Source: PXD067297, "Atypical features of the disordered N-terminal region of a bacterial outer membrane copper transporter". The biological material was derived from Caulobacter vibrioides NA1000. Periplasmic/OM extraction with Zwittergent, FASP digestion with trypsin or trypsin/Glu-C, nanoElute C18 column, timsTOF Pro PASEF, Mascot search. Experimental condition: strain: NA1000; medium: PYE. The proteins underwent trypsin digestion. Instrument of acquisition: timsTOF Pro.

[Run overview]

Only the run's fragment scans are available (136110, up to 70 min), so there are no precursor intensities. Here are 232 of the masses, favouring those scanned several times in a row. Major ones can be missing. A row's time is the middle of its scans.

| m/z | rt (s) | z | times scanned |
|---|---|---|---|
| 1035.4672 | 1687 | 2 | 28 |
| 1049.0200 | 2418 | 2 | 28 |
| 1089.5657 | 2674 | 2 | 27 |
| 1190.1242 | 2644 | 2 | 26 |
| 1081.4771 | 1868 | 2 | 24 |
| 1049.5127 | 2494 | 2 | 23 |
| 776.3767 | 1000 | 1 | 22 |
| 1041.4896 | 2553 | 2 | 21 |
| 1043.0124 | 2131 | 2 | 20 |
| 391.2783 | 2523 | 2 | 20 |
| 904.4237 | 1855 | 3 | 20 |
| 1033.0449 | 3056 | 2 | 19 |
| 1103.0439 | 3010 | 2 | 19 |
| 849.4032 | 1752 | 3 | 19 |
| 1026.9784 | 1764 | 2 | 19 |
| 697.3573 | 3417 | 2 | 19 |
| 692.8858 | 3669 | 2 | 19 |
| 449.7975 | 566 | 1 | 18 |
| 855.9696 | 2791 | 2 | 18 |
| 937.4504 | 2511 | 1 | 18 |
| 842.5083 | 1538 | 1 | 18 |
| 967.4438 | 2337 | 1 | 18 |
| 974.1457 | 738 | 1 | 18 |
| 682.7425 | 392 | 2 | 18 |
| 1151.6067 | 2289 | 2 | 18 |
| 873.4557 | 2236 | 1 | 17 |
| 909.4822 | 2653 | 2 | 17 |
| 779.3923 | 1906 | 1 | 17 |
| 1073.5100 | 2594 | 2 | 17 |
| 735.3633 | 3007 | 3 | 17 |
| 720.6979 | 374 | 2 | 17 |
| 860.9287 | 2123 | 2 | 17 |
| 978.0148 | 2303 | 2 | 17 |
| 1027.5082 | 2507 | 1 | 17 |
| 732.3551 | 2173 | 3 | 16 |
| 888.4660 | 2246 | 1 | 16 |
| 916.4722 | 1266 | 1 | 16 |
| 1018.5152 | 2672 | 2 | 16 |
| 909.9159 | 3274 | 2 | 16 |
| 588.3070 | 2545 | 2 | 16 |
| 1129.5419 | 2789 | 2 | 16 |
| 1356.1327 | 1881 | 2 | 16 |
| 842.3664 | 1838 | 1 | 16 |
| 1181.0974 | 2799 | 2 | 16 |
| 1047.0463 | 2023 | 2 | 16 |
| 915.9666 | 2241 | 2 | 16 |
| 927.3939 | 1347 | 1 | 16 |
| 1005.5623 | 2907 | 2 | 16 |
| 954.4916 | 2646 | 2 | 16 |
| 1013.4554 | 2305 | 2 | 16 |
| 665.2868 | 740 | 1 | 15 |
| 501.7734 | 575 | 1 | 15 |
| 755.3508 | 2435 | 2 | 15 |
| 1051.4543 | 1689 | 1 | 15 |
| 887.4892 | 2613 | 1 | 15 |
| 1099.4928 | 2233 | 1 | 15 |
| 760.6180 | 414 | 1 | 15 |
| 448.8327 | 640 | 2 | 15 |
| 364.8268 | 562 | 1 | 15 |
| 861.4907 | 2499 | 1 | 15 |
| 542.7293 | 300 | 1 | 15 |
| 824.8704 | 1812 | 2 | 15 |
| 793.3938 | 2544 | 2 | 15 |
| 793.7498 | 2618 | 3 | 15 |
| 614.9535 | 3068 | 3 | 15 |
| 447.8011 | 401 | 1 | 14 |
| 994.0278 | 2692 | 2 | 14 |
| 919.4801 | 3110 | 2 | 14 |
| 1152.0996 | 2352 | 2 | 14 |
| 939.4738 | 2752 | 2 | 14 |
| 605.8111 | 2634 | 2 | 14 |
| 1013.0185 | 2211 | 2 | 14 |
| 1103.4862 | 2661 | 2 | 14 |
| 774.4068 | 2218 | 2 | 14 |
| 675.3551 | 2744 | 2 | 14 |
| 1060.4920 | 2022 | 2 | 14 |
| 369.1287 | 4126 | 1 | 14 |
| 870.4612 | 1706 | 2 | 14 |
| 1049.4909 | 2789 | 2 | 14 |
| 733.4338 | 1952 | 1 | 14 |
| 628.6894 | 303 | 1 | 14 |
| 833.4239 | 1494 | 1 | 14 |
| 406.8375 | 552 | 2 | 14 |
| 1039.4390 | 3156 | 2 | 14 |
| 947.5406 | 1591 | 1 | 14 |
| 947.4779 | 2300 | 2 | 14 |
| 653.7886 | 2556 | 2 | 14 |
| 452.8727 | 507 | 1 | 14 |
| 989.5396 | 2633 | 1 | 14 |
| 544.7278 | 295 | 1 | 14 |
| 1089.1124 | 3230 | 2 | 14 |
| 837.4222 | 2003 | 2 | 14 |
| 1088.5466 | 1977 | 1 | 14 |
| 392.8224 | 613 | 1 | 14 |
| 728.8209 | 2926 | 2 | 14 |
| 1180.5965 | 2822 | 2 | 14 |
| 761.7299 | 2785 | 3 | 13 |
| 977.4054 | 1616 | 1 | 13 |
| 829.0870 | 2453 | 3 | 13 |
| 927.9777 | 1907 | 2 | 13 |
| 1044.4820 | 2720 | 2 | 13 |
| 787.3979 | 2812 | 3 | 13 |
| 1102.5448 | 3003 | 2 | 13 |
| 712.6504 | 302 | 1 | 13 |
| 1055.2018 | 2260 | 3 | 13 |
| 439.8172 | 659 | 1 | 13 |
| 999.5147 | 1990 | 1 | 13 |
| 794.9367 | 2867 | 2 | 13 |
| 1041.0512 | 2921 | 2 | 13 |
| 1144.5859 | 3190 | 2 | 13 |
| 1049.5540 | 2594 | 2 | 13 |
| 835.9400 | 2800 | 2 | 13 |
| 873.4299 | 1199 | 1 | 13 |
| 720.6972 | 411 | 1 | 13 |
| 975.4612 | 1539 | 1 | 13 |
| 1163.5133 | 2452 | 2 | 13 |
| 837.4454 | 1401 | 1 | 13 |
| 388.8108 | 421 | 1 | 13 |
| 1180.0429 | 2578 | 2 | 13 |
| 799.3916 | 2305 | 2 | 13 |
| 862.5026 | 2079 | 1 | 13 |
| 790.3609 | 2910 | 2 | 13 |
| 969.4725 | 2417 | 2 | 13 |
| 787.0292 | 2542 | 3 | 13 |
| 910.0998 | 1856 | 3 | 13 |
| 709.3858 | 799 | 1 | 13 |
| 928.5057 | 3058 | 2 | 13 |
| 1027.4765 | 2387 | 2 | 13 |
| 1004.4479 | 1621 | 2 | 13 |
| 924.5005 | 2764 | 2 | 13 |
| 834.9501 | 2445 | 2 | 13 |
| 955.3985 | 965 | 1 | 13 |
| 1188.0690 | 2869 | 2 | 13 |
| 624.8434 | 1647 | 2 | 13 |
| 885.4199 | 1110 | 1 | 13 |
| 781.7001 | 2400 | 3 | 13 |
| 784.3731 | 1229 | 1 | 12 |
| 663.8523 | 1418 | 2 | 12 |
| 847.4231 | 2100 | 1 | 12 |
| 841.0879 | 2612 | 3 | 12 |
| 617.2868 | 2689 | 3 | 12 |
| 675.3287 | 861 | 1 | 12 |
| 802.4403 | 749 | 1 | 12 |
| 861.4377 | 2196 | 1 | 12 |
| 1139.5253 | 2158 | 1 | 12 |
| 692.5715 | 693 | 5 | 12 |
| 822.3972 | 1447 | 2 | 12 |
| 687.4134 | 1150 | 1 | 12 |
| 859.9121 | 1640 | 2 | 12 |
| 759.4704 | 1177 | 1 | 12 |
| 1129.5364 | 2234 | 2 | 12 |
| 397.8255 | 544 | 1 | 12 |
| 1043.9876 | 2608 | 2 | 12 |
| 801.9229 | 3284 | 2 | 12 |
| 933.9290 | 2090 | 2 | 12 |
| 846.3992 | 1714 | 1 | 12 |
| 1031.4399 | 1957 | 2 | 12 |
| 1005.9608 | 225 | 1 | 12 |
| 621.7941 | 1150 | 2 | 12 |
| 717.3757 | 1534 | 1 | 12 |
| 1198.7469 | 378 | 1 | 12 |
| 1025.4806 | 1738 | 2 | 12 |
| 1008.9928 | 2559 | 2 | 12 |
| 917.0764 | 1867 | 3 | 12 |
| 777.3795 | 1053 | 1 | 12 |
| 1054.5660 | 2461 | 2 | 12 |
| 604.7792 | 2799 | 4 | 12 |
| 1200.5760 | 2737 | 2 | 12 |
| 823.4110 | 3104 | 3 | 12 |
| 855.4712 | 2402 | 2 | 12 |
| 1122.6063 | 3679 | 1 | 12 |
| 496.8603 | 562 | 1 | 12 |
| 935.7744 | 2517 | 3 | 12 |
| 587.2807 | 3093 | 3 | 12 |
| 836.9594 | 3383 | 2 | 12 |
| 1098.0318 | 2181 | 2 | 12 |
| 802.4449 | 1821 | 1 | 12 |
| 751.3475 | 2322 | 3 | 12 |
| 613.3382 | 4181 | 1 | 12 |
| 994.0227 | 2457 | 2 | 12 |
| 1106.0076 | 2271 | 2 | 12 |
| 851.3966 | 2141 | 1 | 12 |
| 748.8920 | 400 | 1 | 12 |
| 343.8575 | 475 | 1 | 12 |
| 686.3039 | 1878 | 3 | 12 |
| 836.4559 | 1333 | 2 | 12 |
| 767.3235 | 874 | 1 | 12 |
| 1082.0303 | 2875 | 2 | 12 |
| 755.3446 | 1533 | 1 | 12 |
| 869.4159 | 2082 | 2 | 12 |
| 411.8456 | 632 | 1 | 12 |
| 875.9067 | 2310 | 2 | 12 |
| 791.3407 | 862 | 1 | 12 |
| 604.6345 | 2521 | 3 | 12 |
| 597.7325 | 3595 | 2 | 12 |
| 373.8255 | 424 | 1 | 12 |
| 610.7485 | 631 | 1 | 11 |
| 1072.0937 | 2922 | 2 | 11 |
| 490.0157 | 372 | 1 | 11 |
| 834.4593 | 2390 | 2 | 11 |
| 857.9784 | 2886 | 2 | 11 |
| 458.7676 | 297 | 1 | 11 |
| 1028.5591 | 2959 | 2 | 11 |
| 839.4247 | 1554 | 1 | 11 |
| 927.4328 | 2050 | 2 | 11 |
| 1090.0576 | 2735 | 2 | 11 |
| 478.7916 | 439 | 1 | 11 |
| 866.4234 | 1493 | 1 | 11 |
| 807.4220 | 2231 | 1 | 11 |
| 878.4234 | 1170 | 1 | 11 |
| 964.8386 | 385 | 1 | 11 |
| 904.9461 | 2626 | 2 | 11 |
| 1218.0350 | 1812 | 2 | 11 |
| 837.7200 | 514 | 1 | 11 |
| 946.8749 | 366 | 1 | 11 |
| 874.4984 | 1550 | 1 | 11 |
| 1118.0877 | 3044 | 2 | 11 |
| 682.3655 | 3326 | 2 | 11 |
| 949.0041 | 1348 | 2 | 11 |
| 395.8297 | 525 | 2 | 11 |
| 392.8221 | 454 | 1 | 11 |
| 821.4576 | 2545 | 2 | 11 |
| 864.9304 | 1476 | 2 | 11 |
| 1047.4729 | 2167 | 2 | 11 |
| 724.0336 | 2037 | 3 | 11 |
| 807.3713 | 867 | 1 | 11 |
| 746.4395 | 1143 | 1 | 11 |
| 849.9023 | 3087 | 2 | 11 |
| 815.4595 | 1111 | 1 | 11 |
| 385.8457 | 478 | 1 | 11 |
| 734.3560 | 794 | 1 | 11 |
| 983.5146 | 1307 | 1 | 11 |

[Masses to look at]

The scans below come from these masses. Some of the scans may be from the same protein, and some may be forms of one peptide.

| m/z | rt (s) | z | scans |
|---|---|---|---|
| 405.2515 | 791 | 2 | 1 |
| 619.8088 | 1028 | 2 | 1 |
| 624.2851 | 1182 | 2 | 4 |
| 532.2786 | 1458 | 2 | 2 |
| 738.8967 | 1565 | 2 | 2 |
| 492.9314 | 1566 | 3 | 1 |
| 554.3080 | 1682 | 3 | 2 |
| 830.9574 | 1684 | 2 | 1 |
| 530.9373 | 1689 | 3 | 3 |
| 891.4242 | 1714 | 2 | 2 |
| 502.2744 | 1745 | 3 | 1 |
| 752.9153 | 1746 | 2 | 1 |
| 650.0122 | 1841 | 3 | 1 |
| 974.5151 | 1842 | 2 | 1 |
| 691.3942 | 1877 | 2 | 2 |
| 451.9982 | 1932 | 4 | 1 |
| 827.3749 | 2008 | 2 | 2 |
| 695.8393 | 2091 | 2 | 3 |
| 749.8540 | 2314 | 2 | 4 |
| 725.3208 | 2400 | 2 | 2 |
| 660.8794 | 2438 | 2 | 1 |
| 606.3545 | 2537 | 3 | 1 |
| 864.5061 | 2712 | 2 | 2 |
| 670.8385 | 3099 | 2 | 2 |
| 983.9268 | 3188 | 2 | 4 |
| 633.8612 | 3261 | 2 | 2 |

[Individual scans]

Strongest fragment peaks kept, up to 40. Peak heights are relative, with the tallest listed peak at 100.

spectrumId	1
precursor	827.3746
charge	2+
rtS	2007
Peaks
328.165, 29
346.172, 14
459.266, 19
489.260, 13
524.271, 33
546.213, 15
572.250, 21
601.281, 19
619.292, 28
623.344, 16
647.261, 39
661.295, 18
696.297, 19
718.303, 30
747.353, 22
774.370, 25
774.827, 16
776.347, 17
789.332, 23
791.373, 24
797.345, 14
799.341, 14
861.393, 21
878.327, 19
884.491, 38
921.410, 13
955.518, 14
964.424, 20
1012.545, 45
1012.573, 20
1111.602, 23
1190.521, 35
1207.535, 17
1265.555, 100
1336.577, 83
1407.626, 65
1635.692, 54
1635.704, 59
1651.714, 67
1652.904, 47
Explained peaks: 776.347 y(9), 964.424 y(11) +TS, 459.266 b(4), 619.292 b(5) +C[Carbamidomethyl], 791.373 b(7) +AT, 1265.555 b(13), 1336.577 b(14) +A, 1407.626 b(15) +A, 328.165 b(3)-H2O, 601.281 b(5)-H2O, 1190.521 b(12)-H2O
Likeliest peptide: MTIIC[Carbamidomethyl]ATSGDTGGAAVE (firm)

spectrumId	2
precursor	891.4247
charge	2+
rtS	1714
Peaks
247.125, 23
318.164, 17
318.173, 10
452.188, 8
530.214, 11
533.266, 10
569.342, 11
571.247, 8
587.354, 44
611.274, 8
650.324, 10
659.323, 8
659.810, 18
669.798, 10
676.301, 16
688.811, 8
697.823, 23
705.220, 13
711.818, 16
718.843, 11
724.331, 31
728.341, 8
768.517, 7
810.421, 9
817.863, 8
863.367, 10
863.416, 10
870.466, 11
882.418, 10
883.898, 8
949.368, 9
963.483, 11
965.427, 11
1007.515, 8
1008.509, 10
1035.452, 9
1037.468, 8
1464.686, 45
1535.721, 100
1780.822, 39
Against scan 1, this peptide measures about 128.10 Da heavier. Moved by the same mass: that scan's b(4) to 587.354 (b(5) here), b(14) to 1464.686 (b(15) here), b(15) to 1535.721 (b(16) here).
Explained peaks: 247.125 y(2) +VE, 318.164 y(3) +A, 863.367 y(10), 1035.452 y(12) +AT, 587.354 b(5), 1464.686 b(15), 1535.721 b(16) +A, 569.342 b(5)-H2O, 659.810 b(13)-H2O++, 688.811 b(14)-NH3++, 724.331 b(15)-NH3++, 882.418 precursor-H2O++
Likeliest peptide: KMTIIC[Carbamidomethyl]ATSGDTGGAAVE (fair)

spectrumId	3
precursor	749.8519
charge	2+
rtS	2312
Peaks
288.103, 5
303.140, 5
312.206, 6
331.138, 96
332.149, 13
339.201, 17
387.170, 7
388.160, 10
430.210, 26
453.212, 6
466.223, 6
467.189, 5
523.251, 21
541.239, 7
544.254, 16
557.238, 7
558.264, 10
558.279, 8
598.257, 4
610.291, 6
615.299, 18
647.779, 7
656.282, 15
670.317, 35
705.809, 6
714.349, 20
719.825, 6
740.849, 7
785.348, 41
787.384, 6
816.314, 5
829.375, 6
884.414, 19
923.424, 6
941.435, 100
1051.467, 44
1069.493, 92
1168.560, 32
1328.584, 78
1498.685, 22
Explained peaks: 466.223 y(4), 523.251 y(5) +G, 670.317 y(6) +F, 785.348 y(7) +D, 884.414 y(8) +V, 941.435 y(9) +G, 1069.493 y(10) +Q, 1168.560 y(11) +V, 1328.584 y(12) +C[Carbamidomethyl], 331.138 b(3) +AVC[Carbamidomethyl], 430.210 b(4) +V, 558.264 b(5) +Q, 615.299 b(6) +G, 714.349 b(7) +V, 829.375 b(8) +D, 923.424 y(9)-H2O, 1051.467 y(10)-H2O, 656.282 y(12)-NH3++, 705.809 y(13)-NH3++, 541.239 b(5)-NH3, 598.257 b(6)-NH3, 740.849 precursor-H2O++, 1498.685 precursor, 467.189 int. DFGF
Likeliest peptide: AVC[Carbamidomethyl]VQGVDFGFDGK (firm)

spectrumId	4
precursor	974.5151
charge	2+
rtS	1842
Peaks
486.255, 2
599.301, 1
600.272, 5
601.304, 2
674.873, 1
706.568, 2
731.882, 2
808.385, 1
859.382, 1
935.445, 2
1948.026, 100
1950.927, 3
Explained peaks: 731.882 y(15)++, 486.255 b(5), 1948.026 precursor
Likeliest peptide: TGEVVDPHTAVGLAAAQGVR (tentative)

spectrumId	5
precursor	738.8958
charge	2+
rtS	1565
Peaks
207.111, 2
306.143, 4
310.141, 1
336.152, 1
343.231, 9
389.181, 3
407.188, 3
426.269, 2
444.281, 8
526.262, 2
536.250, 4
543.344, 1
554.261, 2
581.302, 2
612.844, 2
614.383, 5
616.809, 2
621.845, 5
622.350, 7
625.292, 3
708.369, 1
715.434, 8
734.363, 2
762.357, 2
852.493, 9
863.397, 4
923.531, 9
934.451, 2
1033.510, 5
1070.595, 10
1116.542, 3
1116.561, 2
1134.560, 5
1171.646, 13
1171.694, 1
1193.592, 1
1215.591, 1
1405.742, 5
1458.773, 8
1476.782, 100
Explained peaks: 343.231 y(3) +PVK, 444.281 y(4) +T, 543.344 y(5) +V, 614.383 y(6) +A, 715.434 y(7) +T, 852.493 y(8) +H, 923.531 y(9) +A, 1070.595 y(10) +F, 1171.646 y(11) +T, 621.845 y(12)++ +A, 1405.742 y(13) +Y, 306.143 b(3) +AYA, 407.188 b(4) +T, 554.261 b(5) +F, 625.292 b(6) +A, 762.357 b(7) +H, 863.397 b(8) +T, 934.451 b(9) +A, 1033.510 b(10) +V, 1134.560 b(11) +T, 426.269 y(4)-H2O, 612.844 y(12)-H2O++, 389.181 b(4)-H2O, 536.250 b(5)-H2O, 1116.542 b(11)-H2O, 207.111 a(2), 526.262 a(5), 734.363 a(7), 1476.782 precursor, 622.350 y(12)++ 13C
Likeliest peptide: AYATFAHTAVTPVK (firm)

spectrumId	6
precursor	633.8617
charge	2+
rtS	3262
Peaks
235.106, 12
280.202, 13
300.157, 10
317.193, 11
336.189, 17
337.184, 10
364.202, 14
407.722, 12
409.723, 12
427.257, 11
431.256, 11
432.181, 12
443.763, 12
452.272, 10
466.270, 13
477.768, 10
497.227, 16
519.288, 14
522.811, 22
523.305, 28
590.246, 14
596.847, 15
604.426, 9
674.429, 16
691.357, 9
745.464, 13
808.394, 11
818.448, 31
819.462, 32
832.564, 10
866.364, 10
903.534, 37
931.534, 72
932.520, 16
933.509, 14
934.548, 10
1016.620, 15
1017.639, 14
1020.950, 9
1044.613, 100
Explained peaks: 336.189 y(3) +LFG, 818.448 b(8), 409.723 b(8)++, 931.534 b(9) +L, 466.270 b(9)++, 1044.613 b(10) +L, 522.811 b(10)++, 903.534 a(9), 1016.620 a(10), 674.429 int. PRPPLL
Likeliest peptide: ADAPRPPLLLFG (tentative)

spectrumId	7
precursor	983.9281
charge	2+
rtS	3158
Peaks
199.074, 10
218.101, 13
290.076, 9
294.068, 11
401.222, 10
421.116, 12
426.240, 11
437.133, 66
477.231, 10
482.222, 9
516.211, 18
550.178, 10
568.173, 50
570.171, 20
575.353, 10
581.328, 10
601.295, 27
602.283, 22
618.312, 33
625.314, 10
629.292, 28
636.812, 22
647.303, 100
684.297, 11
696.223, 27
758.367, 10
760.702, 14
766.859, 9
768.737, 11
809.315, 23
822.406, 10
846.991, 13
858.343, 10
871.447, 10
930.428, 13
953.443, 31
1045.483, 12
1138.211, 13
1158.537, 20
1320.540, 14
Explained peaks: 437.133 y(3) +C[Carbamidomethyl]EE, 568.173 y(4) +M, 809.315 y(6) +LQ, 1320.540 y(11), 647.303 b(6), 1158.537 b(11), 516.211 b(5)-H2O, 629.292 b(6)-H2O, 625.314 int. PADDLL
Likeliest peptide: FVGDDIPADDLLQMC[Carbamidomethyl]EE (good)

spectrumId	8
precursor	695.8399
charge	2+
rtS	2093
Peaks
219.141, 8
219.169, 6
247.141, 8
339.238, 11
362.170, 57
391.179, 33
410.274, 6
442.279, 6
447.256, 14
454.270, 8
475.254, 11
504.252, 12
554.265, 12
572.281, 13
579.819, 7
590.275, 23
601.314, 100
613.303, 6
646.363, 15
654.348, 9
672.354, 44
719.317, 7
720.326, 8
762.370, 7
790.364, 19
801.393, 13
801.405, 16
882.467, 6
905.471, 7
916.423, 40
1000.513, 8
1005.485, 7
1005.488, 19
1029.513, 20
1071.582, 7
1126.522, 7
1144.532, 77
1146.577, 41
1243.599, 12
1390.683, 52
Explained peaks: 391.179 y(3) +KDE, 601.314 y(5) +PL, 672.354 y(6) +A, 801.393 y(7) +E, 916.423 y(8) +D, 1029.513 y(9) +L, 1144.532 y(10) +D, 247.141 b(2) +FV, 362.170 b(3) +D, 475.254 b(4) +L, 590.275 b(5) +D, 719.317 b(6) +E, 790.364 b(7) +A, 1000.513 b(9) +PL, 1243.599 b(11) +KD, 654.348 y(6)-H2O, 1126.522 y(10)-H2O, 572.281 b(5)-H2O, 613.303 b(11)-H2O++, 447.256 a(4), 339.238 int. PLK, 410.274 int. APLK
Likeliest peptide: FVDLDEAPLKDE (firm)

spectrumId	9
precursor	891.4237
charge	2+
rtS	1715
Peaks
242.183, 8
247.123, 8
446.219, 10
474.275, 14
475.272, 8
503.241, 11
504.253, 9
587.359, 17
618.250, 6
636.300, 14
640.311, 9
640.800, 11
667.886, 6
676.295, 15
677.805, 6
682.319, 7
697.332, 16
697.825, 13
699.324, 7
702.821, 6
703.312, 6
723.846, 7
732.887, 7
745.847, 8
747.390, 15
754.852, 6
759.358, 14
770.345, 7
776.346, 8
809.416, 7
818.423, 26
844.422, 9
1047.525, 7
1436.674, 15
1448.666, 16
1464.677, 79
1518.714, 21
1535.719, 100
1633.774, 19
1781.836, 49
Compared with scan 1, this peptide measures about 128.10 Da heavier. The peaks in common include that scan's y(9). Shifted by that mass: that scan's b(4) to 587.359 (b(5) here), b(5) to 747.390 (b(6) here), b(14) to 1464.677 (b(15) here), b(15) to 1535.719 (b(16) here).
Explained peaks: 446.219 y(5), 503.241 y(6) +G, 776.346 y(9) +GDT, 474.275 b(4), 587.359 b(5) +I, 747.390 b(6) +C[Carbamidomethyl], 818.423 b(7) +A, 640.311 b(12)++, 697.332 b(14)++ +GG, 1464.677 b(15) +A, 1535.719 b(16) +A, 723.846 b(15)-H2O++, 1518.714 b(16)-NH3, 759.358 b(16)-H2O++, 1781.836 precursor
Likeliest peptide: KMTIIC[Carbamidomethyl]ATSGDTGGAAVE (firm)

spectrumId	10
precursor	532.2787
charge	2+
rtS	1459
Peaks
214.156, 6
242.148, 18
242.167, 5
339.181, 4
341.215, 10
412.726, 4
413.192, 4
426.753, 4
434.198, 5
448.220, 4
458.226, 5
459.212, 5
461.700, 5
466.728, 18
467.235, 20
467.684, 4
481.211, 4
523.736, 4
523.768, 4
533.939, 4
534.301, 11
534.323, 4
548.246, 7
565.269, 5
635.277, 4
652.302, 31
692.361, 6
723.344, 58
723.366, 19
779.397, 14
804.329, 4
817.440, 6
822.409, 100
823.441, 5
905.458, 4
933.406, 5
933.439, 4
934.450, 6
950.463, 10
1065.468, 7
Explained peaks: 565.269 y(4), 652.302 y(5) +S, 723.344 y(6) +A, 822.409 y(7) +V, 950.463 y(8) +Q, 242.148 b(2) +IQ, 341.215 b(3) +V, 434.198 y(3)-NH3, 548.246 y(4)-NH3, 635.277 y(5)-NH3, 933.439 y(8)-NH3, 466.728 y(8)-H2O++, 214.156 a(2), 523.768 precursor-NH3++, 467.235 y(8)-H2O++ 13C
Likeliest peptide: IQVASNFER (firm)

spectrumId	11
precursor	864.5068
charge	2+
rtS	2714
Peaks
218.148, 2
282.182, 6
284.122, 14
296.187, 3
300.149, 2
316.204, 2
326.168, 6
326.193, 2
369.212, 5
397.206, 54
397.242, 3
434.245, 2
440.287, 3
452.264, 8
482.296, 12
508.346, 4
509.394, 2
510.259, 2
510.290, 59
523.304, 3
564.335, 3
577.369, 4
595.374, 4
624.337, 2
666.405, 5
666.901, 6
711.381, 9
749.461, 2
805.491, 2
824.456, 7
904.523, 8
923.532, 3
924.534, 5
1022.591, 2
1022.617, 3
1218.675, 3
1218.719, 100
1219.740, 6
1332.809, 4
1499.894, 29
Explained peaks: 218.148 y(2) +AK, 452.264 y(4) +HP, 523.304 y(5) +A, 624.337 y(6) +T, 711.381 y(7) +S, 824.456 y(8) +L, 923.532 y(9) +V, 1022.591 y(10) +V, 1218.719 y(12) +PV, 666.405 y(13)++ +I, 1499.894 y(15) +PA, 326.168 b(3) +IDP, 397.206 b(4) +A, 510.290 b(5) +I, 805.491 b(8) +PVV, 369.212 a(4), 482.296 a(5), 282.182 int. PAI, 284.122 int. DPA, 508.346 int. PVVVL, 577.369 int. PAIPVV, 666.901 y(13)++ 13C
Likeliest peptide: IDPAIPVVVLSTAHPAK (firm)

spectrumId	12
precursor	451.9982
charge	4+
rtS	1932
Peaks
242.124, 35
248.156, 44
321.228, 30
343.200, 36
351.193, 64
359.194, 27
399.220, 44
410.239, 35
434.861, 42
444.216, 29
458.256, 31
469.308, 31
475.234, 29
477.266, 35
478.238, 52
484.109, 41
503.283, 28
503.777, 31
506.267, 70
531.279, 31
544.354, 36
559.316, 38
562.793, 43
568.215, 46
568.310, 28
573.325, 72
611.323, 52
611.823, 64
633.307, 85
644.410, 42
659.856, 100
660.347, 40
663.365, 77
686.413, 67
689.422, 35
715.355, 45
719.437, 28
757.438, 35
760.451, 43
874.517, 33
Explained peaks: 475.234 y(3) +HYR, 633.307 y(5) +GT, 506.267 y(9)++, 562.793 y(10)++ +I, 611.323 y(11)++ +P, 659.856 y(12)++ +P, 611.823 y(11)++ 13C
Likeliest peptide: LIYPPPIHGALGTHYR (good)

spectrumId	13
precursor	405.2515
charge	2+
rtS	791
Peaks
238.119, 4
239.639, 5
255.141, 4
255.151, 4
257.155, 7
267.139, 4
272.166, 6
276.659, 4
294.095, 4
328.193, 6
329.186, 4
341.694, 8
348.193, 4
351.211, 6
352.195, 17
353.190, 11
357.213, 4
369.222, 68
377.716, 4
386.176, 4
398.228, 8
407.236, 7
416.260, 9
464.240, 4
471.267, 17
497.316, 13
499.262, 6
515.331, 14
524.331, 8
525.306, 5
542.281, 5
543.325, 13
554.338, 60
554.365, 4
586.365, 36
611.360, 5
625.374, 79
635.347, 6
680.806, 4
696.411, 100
Explained peaks: 369.222 y(3) +PPR, 497.316 y(4) +K, 554.338 y(5) +G, 625.374 y(6) +A, 696.411 y(7) +A, 255.141 y(2)-NH3, 351.211 y(3)-H2O, 352.195 y(3)-NH3
Likeliest peptide: IAAGKPPR (firm)

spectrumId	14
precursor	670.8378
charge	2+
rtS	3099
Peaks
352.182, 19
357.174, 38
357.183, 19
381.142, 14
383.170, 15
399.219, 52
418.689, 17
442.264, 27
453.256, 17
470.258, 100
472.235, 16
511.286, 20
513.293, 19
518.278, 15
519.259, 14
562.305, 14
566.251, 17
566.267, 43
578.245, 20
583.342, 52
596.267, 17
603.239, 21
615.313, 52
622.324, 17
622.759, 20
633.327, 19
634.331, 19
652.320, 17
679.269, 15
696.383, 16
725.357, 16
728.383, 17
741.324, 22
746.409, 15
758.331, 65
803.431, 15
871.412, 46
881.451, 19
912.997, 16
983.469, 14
Explained peaks: 758.331 y(6), 871.412 y(7) +L, 399.219 b(4), 470.258 b(5) +A, 583.342 b(6) +L, 746.409 b(7) +Y, 803.431 b(8) +G, 578.245 y(5)-NH3, 728.383 b(7)-H2O, 442.264 a(5)
Likeliest peptide: ADVIALYGLNYE (fair)

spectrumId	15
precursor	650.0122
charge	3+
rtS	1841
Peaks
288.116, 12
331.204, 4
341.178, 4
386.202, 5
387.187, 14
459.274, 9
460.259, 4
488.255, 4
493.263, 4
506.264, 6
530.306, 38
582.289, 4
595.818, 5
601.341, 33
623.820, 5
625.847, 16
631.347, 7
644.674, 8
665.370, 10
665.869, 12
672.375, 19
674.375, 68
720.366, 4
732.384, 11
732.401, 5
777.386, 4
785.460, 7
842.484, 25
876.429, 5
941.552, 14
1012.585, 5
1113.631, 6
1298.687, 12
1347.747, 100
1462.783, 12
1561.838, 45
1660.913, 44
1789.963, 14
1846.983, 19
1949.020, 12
Explained peaks: 331.204 y(3) +GVR, 459.274 y(4) +Q, 530.306 y(5) +A, 601.341 y(6) +A, 672.375 y(7) +A, 785.460 y(8) +L, 842.484 y(9) +G, 941.552 y(10) +V, 1012.585 y(11) +A, 1113.631 y(12) +T, 625.847 y(13)++ +H, 1347.747 y(14) +P, 674.375 y(14)++, 1462.783 y(15) +D, 1561.838 y(16) +V, 1660.913 y(17) +V, 1789.963 y(18) +E, 1846.983 y(19) +G, 288.116 b(3) +TGE, 387.187 b(4) +V, 582.289 b(12)++, 665.370 y(14)-H2O++, 665.869 y(14)-NH3++
Likeliest peptide: TGEVVDPHTAVGLAAAQGVR (firm)

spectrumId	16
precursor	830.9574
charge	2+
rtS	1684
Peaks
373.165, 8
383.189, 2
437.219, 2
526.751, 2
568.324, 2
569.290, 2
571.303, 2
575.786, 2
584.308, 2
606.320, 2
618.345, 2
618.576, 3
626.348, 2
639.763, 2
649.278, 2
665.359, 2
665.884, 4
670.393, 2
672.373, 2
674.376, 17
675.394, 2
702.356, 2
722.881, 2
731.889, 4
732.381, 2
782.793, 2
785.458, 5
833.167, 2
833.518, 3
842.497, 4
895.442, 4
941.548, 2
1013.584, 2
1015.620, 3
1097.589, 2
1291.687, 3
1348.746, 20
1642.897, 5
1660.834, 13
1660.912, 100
Relative to scan 15, this peptide measures about 287.11 Da lighter. Shared peaks include that scan's y(7), y(8), y(10) and y(14)++.
Explained peaks: 672.373 y(7), 785.458 y(8) +L, 941.548 y(10) +VG, 674.376 y(14)++, 731.889 y(15)++ +D, 584.308 y(6)-NH3, 722.881 y(15)-H2O++, 702.356 b(7)-H2O, 1660.912 precursor
Likeliest peptide: VVDPHTAVGLAAAQGVR (good)

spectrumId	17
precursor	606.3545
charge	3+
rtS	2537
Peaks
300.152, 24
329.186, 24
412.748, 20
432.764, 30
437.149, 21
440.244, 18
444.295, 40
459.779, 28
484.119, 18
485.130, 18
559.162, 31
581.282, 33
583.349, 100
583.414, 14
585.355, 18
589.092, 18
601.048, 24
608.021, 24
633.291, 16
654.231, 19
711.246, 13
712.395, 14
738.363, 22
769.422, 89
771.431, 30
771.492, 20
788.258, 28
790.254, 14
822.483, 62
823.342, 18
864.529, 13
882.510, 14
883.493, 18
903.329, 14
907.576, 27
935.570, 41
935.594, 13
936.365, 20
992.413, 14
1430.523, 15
Explained peaks: 583.349 y(5), 712.395 y(6) +E, 769.422 y(7) +G, 882.510 y(8) +I, 822.483 b(8), 935.570 b(9) +L, 459.779 b(9)-NH3++, 907.576 a(9)
Likeliest peptide: GAIVRDPILIGEPITPR (good)

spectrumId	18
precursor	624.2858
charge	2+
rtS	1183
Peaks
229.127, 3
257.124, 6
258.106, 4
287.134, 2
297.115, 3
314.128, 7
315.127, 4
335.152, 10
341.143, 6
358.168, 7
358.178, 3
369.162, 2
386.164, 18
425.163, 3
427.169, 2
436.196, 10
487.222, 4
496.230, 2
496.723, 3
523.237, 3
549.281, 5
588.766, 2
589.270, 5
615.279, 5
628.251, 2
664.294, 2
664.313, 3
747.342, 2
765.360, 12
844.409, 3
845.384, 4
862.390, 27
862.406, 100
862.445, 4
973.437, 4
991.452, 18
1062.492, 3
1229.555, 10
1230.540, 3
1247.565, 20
Explained peaks: 335.152 y(2) +C[Carbamidomethyl]R, 436.196 y(3) +T, 549.281 y(4) +L, 664.313 y(5) +D, 765.360 y(6) +T, 862.406 y(7) +P, 991.452 y(8) +E, 496.230 y(8)++, 1062.492 y(9) +A, 588.766 y(11)++ +GG, 257.124 b(4), 386.164 b(5) +E, 747.342 y(6)-H2O, 844.409 y(7)-H2O, 845.384 y(7)-NH3, 973.437 y(8)-H2O, 487.222 y(8)-H2O++, 523.237 y(9)-NH3++, 229.127 a(4), 615.279 precursor-H2O++, 1247.565 precursor, 315.127 int. GGAE
Likeliest peptide: AGGAEPTDLTC[Carbamidomethyl]R (firm)

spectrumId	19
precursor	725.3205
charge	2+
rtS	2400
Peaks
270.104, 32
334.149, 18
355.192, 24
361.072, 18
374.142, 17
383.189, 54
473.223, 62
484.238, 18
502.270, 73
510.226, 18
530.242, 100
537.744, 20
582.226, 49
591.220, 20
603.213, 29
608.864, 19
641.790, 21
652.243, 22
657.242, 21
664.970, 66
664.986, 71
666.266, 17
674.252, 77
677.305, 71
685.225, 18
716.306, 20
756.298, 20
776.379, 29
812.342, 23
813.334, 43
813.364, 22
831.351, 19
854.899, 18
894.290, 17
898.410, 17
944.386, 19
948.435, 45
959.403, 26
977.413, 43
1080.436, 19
Explained peaks: 473.223 y(4), 530.242 y(5) +G, 677.305 y(6) +F, 776.379 y(7) +V, 603.213 b(6), 674.252 b(7) +A, 977.413 b(10) +VFG, 756.298 b(8)-NH3, 959.403 b(10)-H2O, 716.306 precursor-H2O++, 383.189 int. GPDL
Likeliest peptide: NDMGGQAVFGPDLE (good)

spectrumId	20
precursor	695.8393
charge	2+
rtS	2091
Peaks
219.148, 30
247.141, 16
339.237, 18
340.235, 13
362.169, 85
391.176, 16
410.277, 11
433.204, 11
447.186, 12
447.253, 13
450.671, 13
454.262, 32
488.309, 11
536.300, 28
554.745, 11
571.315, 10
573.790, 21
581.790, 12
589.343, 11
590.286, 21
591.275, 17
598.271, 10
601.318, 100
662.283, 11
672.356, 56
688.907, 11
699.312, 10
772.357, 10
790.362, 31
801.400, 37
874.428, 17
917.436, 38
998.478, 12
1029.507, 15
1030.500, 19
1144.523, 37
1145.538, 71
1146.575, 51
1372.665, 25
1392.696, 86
The same precursor as scan 8 and at about the same time. Shared peaks include that scan's b(5), b(7), y(3), y(5), y(6), y(7), y(9) and y(10).
Explained peaks: 391.176 y(3) +KDE, 601.318 y(5) +PL, 672.356 y(6) +A, 801.400 y(7) +E, 1029.507 y(9) +LD, 1144.523 y(10) +D, 247.141 b(2) +FV, 362.169 b(3) +D, 590.286 b(5) +LD, 790.362 b(7) +EA, 772.357 b(7)-H2O, 219.148 a(2), 339.237 int. PLK, 410.277 int. APLK, 454.262 int. PLKD
Likeliest peptide: FVDLDEAPLKDE (firm)

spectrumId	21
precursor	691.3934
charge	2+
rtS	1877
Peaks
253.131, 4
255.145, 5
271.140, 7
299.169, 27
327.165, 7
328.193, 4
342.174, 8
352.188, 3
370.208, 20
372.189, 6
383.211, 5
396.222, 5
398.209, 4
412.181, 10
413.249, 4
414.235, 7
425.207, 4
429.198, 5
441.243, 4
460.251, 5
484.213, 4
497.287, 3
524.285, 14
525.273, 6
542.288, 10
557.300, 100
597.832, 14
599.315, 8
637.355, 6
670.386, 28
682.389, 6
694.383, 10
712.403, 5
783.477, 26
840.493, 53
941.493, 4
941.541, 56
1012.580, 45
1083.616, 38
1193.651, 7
Explained peaks: 460.251 y(4), 557.300 y(5) +P, 670.386 y(6) +L, 783.477 y(7) +L, 840.493 y(8) +G, 941.541 y(9) +T, 1012.580 y(10) +A, 1083.616 y(11) +A, 299.169 b(3) +AVQ, 370.208 b(4) +A, 441.243 b(5) +A, 542.288 b(6) +T, 599.315 b(7) +G, 712.403 b(8) +L, 255.145 y(2)-NH3, 1193.651 y(12)-H2O, 597.832 y(12)-NH3++, 524.285 b(6)-H2O, 525.273 b(6)-NH3, 694.383 b(8)-H2O, 413.249 a(5), 682.389 precursor-H2O++, 271.140 int. QAA, 372.189 int. QAAT
Likeliest peptide: AVQAATGLLPSTPR (firm)

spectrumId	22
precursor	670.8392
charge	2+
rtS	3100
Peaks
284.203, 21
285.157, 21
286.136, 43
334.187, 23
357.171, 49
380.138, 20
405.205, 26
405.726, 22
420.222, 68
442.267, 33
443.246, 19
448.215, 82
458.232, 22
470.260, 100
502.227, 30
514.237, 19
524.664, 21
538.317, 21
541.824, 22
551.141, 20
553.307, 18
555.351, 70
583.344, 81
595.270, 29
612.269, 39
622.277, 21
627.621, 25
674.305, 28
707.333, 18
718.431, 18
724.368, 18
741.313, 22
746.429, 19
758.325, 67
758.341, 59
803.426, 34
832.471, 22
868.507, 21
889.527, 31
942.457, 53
Explained peaks: 595.270 y(5), 758.341 y(6) +Y, 942.457 y(8) +AL, 286.136 b(3) +ADV, 470.260 b(5) +IA, 583.344 b(6) +L, 803.426 b(8) +YG, 741.313 y(6)-NH3, 442.267 a(5), 555.351 a(6), 285.157 int. GLN, 448.215 int. YGLN
Likeliest peptide: ADVIALYGLNYE (firm)

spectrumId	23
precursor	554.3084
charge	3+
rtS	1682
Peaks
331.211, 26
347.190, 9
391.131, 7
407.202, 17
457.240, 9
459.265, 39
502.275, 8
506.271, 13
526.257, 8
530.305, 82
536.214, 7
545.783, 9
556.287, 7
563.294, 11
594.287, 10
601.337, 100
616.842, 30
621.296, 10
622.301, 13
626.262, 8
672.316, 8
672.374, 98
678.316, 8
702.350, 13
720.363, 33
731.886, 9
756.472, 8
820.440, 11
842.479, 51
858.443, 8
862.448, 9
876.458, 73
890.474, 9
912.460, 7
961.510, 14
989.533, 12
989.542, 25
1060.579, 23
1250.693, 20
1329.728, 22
Against scan 15, this peptide measures about 287.11 Da lighter. The peaks in common include that scan's y(3), y(4), y(5), y(6), y(7) and y(9).
Explained peaks: 331.211 y(3) +GVR, 459.265 y(4) +Q, 530.305 y(5) +A, 601.337 y(6) +A, 672.374 y(7) +A, 842.479 y(9) +GL, 1250.693 y(13), 731.886 y(15)++ +DP, 720.363 b(7), 876.458 b(9) +VG, 989.542 b(10) +L, 1060.579 b(11) +A, 616.842 y(13)-H2O++, 1329.728 y(14)-H2O, 702.350 b(7)-H2O, 858.443 b(9)-H2O, 407.202 int. PHTA, 506.271 int. PHTAV, 563.294 int. PHTAVG
Likeliest peptide: VVDPHTAVGLAAAQGVR (firm)

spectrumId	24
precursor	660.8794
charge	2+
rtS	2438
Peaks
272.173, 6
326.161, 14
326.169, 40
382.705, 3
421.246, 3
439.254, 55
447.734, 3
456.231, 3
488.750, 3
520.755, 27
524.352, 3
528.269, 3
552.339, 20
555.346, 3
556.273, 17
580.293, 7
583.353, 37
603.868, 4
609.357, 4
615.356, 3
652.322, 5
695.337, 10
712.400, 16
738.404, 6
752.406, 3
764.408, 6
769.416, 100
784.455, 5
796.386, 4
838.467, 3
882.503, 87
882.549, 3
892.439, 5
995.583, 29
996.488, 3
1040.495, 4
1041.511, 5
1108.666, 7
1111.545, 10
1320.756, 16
Against scan 17, this peptide measures about 496.30 Da lighter. Shared peaks include scan 17's y(5), y(6), y(7) and y(8).
Explained peaks: 272.173 y(2) +PR, 583.353 y(5) +PIT, 712.400 y(6) +E, 769.416 y(7) +G, 882.503 y(8) +I, 995.583 y(9) +L, 1108.666 y(10) +I, 326.169 b(3) +DPI, 439.254 b(4) +L, 552.339 b(5) +I, 609.357 b(6) +G, 738.404 b(7) +E, 421.246 b(4)-H2O, 1320.756 precursor
Likeliest peptide: DPILIGEPITPR (firm)

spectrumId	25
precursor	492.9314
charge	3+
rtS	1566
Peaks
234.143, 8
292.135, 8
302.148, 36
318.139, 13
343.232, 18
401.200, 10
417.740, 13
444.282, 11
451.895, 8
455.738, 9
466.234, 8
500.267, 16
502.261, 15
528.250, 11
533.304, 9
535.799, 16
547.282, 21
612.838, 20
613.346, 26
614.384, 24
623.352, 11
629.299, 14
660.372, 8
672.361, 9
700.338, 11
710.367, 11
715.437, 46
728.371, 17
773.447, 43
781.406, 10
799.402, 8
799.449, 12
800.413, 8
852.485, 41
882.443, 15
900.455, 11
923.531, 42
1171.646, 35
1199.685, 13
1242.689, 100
Same neutral mass as scan 5, in a different charge state and at about the same time. Shared peaks include scan 5's y(3), y(4), y(6), y(7), y(8), y(9) and y(11).
Explained peaks: 343.232 y(3) +PVK, 444.282 y(4) +T, 614.384 y(6) +AV, 715.437 y(7) +T, 852.485 y(8) +H, 923.531 y(9) +A, 535.799 y(10)++ +F, 1171.646 y(11) +T, 1242.689 y(12) +A, 417.740 y(8)-H2O++, 612.838 y(12)-H2O++
Likeliest peptide: AYATFAHTAVTPVK (firm)

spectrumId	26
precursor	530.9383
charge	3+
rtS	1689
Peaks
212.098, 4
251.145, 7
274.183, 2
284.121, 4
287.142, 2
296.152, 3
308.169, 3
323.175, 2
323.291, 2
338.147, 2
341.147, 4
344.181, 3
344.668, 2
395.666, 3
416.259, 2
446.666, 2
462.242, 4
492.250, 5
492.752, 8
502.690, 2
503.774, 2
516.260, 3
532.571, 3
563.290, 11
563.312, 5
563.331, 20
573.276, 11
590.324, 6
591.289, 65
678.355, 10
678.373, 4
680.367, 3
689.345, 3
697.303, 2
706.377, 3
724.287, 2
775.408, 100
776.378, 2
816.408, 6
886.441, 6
Explained peaks: 416.259 y(3) +QLR, 563.331 y(4) +F, 678.355 y(5) +D, 775.408 y(6) +P, 308.169 b(3) +LHG, 462.242 b(5) +PG, 591.289 b(6) +E, 296.152 b(6)++, 344.668 b(7)++ +P, 816.408 b(8) +Q, 886.441 y(7)-NH3, 492.250 y(8)-NH3++, 573.276 b(6)-H2O, 287.142 b(6)-H2O++, 563.290 a(6), 284.121 int. PGE, 341.147 int. QPD
Likeliest peptide: LHGPGEPQPDFQLR (firm)

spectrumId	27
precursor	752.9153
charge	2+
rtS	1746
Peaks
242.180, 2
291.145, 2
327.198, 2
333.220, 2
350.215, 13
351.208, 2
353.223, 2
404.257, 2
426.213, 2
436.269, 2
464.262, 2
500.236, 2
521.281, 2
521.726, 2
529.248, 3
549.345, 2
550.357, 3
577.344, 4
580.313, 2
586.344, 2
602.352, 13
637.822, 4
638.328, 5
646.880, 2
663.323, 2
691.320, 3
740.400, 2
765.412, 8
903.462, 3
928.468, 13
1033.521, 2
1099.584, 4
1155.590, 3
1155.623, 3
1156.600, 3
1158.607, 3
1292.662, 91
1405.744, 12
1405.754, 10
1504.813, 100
Explained peaks: 404.257 y(4), 602.352 y(6) +PT, 765.412 y(7) +Y, 928.468 y(8) +Y, 521.281 y(9)++ +L, 1155.590 y(11) +GG, 1292.662 y(12) +H, 1405.744 y(13) +I, 350.215 b(3) +VIH, 464.262 b(5) +GG, 577.344 b(6) +L, 740.400 b(7) +Y, 903.462 b(8) +Y, 1158.607 b(11) +PTG, 637.822 y(12)-H2O++, 638.328 y(12)-NH3++, 436.269 a(5), 549.345 a(6), 1504.813 precursor, 1156.600 y(11) 13C
Likeliest peptide: VIHGGLYYPTGSLK (firm)

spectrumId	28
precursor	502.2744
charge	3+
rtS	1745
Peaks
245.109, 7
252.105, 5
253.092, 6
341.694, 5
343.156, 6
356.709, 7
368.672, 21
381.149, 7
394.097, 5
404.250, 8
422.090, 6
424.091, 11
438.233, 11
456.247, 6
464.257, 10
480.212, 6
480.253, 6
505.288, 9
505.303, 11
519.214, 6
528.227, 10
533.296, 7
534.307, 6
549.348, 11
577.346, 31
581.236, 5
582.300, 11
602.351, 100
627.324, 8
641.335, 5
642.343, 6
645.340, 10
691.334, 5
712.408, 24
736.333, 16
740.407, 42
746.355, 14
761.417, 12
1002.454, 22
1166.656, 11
Same neutral mass as scan 27, at another charge and at about the same time. Recurring here: scan 27's b(5), b(6), b(7), y(4) and y(6).
Explained peaks: 404.250 y(4), 505.303 y(5) +T, 602.351 y(6) +P, 464.257 b(5), 577.346 b(6) +L, 740.407 b(7) +Y, 549.348 a(6), 456.247 int. PTGSL
Likeliest peptide: VIHGGLYYPTGSLK (good)

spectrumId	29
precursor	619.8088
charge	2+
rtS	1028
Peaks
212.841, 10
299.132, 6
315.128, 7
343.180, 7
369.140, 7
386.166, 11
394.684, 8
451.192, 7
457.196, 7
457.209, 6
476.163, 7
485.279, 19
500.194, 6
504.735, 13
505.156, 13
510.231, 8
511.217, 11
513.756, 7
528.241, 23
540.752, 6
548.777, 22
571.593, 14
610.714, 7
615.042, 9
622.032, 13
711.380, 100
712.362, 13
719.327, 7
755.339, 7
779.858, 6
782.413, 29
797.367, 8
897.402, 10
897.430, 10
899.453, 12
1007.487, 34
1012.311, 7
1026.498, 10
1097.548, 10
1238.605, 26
Explained peaks: 485.279 y(5), 711.380 y(7) +PE, 782.413 y(8) +A, 897.430 y(9) +D, 548.777 y(11)++ +AQ, 457.209 b(5), 528.241 b(6) +A, 1007.487 b(11), 504.735 y(10)-NH3++, 510.231 b(6)-H2O, 511.217 b(6)-NH3, 1238.605 precursor, 315.128 int. AQD, 386.166 int. AAQD
Likeliest peptide: AAAQDAPEPVGGR (firm)

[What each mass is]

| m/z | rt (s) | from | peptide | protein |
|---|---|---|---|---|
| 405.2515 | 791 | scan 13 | IAAGKPPR | Phytoene/squalene synthase family protein (A0A0H3CB12) |
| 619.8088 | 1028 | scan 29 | AAAQDAPEPVGGR | CBS pair-family sensor histidine kinase/receiver domain protein (A0A0H3CCV4) |
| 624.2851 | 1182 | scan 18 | AGGAEPTDLTC[Carbamidomethyl]R | Aminobutyraldehyde dehydrogenase (A0A0H3CB81) |
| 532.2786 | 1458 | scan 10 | IQVASNFER | Threonine synthase (A0A0H3CCG0) |
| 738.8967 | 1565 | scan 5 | AYATFAHTAVTPVK | Threonine synthase (A0A0H3CCG0) |
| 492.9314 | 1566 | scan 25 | AYATFAHTAVTPVK | Threonine synthase (A0A0H3CCG0) |
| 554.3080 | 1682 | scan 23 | VVDPHTAVGLAAAQGVR | Threonine synthase (A0A0H3CCG0) |
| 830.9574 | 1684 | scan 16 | VVDPHTAVGLAAAQGVR | Threonine synthase (A0A0H3CCG0) |
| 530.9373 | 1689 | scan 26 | LHGPGEPQPDFQLR | Aminobutyraldehyde dehydrogenase (A0A0H3CB81) |
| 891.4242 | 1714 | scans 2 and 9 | KMTIIC[Carbamidomethyl]ATSGDTGGAAVE | Threonine synthase (A0A0H3CCG0) |
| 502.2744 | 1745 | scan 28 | VIHGGLYYPTGSLK | Aminobutyraldehyde dehydrogenase (A0A0H3CB81) |
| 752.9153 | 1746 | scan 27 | VIHGGLYYPTGSLK | Aminobutyraldehyde dehydrogenase (A0A0H3CB81) |
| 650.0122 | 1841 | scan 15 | TGEVVDPHTAVGLAAAQGVR | Threonine synthase (A0A0H3CCG0) |
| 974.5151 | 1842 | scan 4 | TGEVVDPHTAVGLAAAQGVR (only a guess) | Threonine synthase (A0A0H3CCG0), if the peptide is right |
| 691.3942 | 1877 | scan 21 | AVQAATGLLPSTPR | Threonine synthase (A0A0H3CCG0) |
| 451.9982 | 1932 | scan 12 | LIYPPPIHGALGTHYR | Aminobutyraldehyde dehydrogenase (A0A0H3CB81) |
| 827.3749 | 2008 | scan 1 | MTIIC[Carbamidomethyl]ATSGDTGGAAVE | Threonine synthase (A0A0H3CCG0) |
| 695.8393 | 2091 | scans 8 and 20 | FVDLDEAPLKDE | Phytoene/squalene synthase family protein (A0A0H3CB12) |
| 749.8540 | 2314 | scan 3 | AVC[Carbamidomethyl]VQGVDFGFDGK | Citrate lyase beta chain/citryl-CoA lyase subunit (A0A0H3CCF9) |
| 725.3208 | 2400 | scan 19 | NDMGGQAVFGPDLE | Aminobutyraldehyde dehydrogenase (A0A0H3CB81) |
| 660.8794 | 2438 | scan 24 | DPILIGEPITPR | cpaB |
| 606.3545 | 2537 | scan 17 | GAIVRDPILIGEPITPR | cpaB |
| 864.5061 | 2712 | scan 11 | IDPAIPVVVLSTAHPAK | Threonine synthase (A0A0H3CCG0) |
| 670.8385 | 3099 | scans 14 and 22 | ADVIALYGLNYE | Phytoene/squalene synthase family protein (A0A0H3CB12) |
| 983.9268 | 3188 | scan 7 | FVGDDIPADDLLQMC[Carbamidomethyl]EE | Threonine synthase (A0A0H3CCG0) |
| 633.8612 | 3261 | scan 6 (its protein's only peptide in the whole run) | ADAPRPPLLLFG (only a guess) | Xanthine dehydrogenase accessory protein XdhC (A0A0H3C9S7), if the peptide is right (rests on one peptide) |

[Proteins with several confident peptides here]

- Scans 1, 5, 7, 9, 10, 11, 15, 16, 21, 23 and 25: 9 peptides of Threonine synthase (CCNA_03510, A0A0H3CCG0). These scans cover residues 62-92, 133-150, 310-318, 379-415 and 419-432 of its 465 residues. Scans 2 and 4 may belong here too.
- Scans 8, 13, 20 and 22: 3 peptides of Phytoene/squalene synthase family protein (CCNA_02066, A0A0H3CB12). These scans cover residues 32-43, 71-78 and 104-115 of its 237 residues. Scan 14 may belong here too.
- Scans 12, 18, 19, 26, 27 and 28: 5 peptides of Aminobutyraldehyde dehydrogenase (CCNA_03278, A0A0H3CB81). These scans cover residues 51-64, 189-200, 247-276 and 320-333 of its 372 residues.
- Scans 17 and 24: 2 peptides of Pilus assembly protein CpaB (cpaB, A0A0H3CC71). These scans cover residues 125-141 of its 297 residues.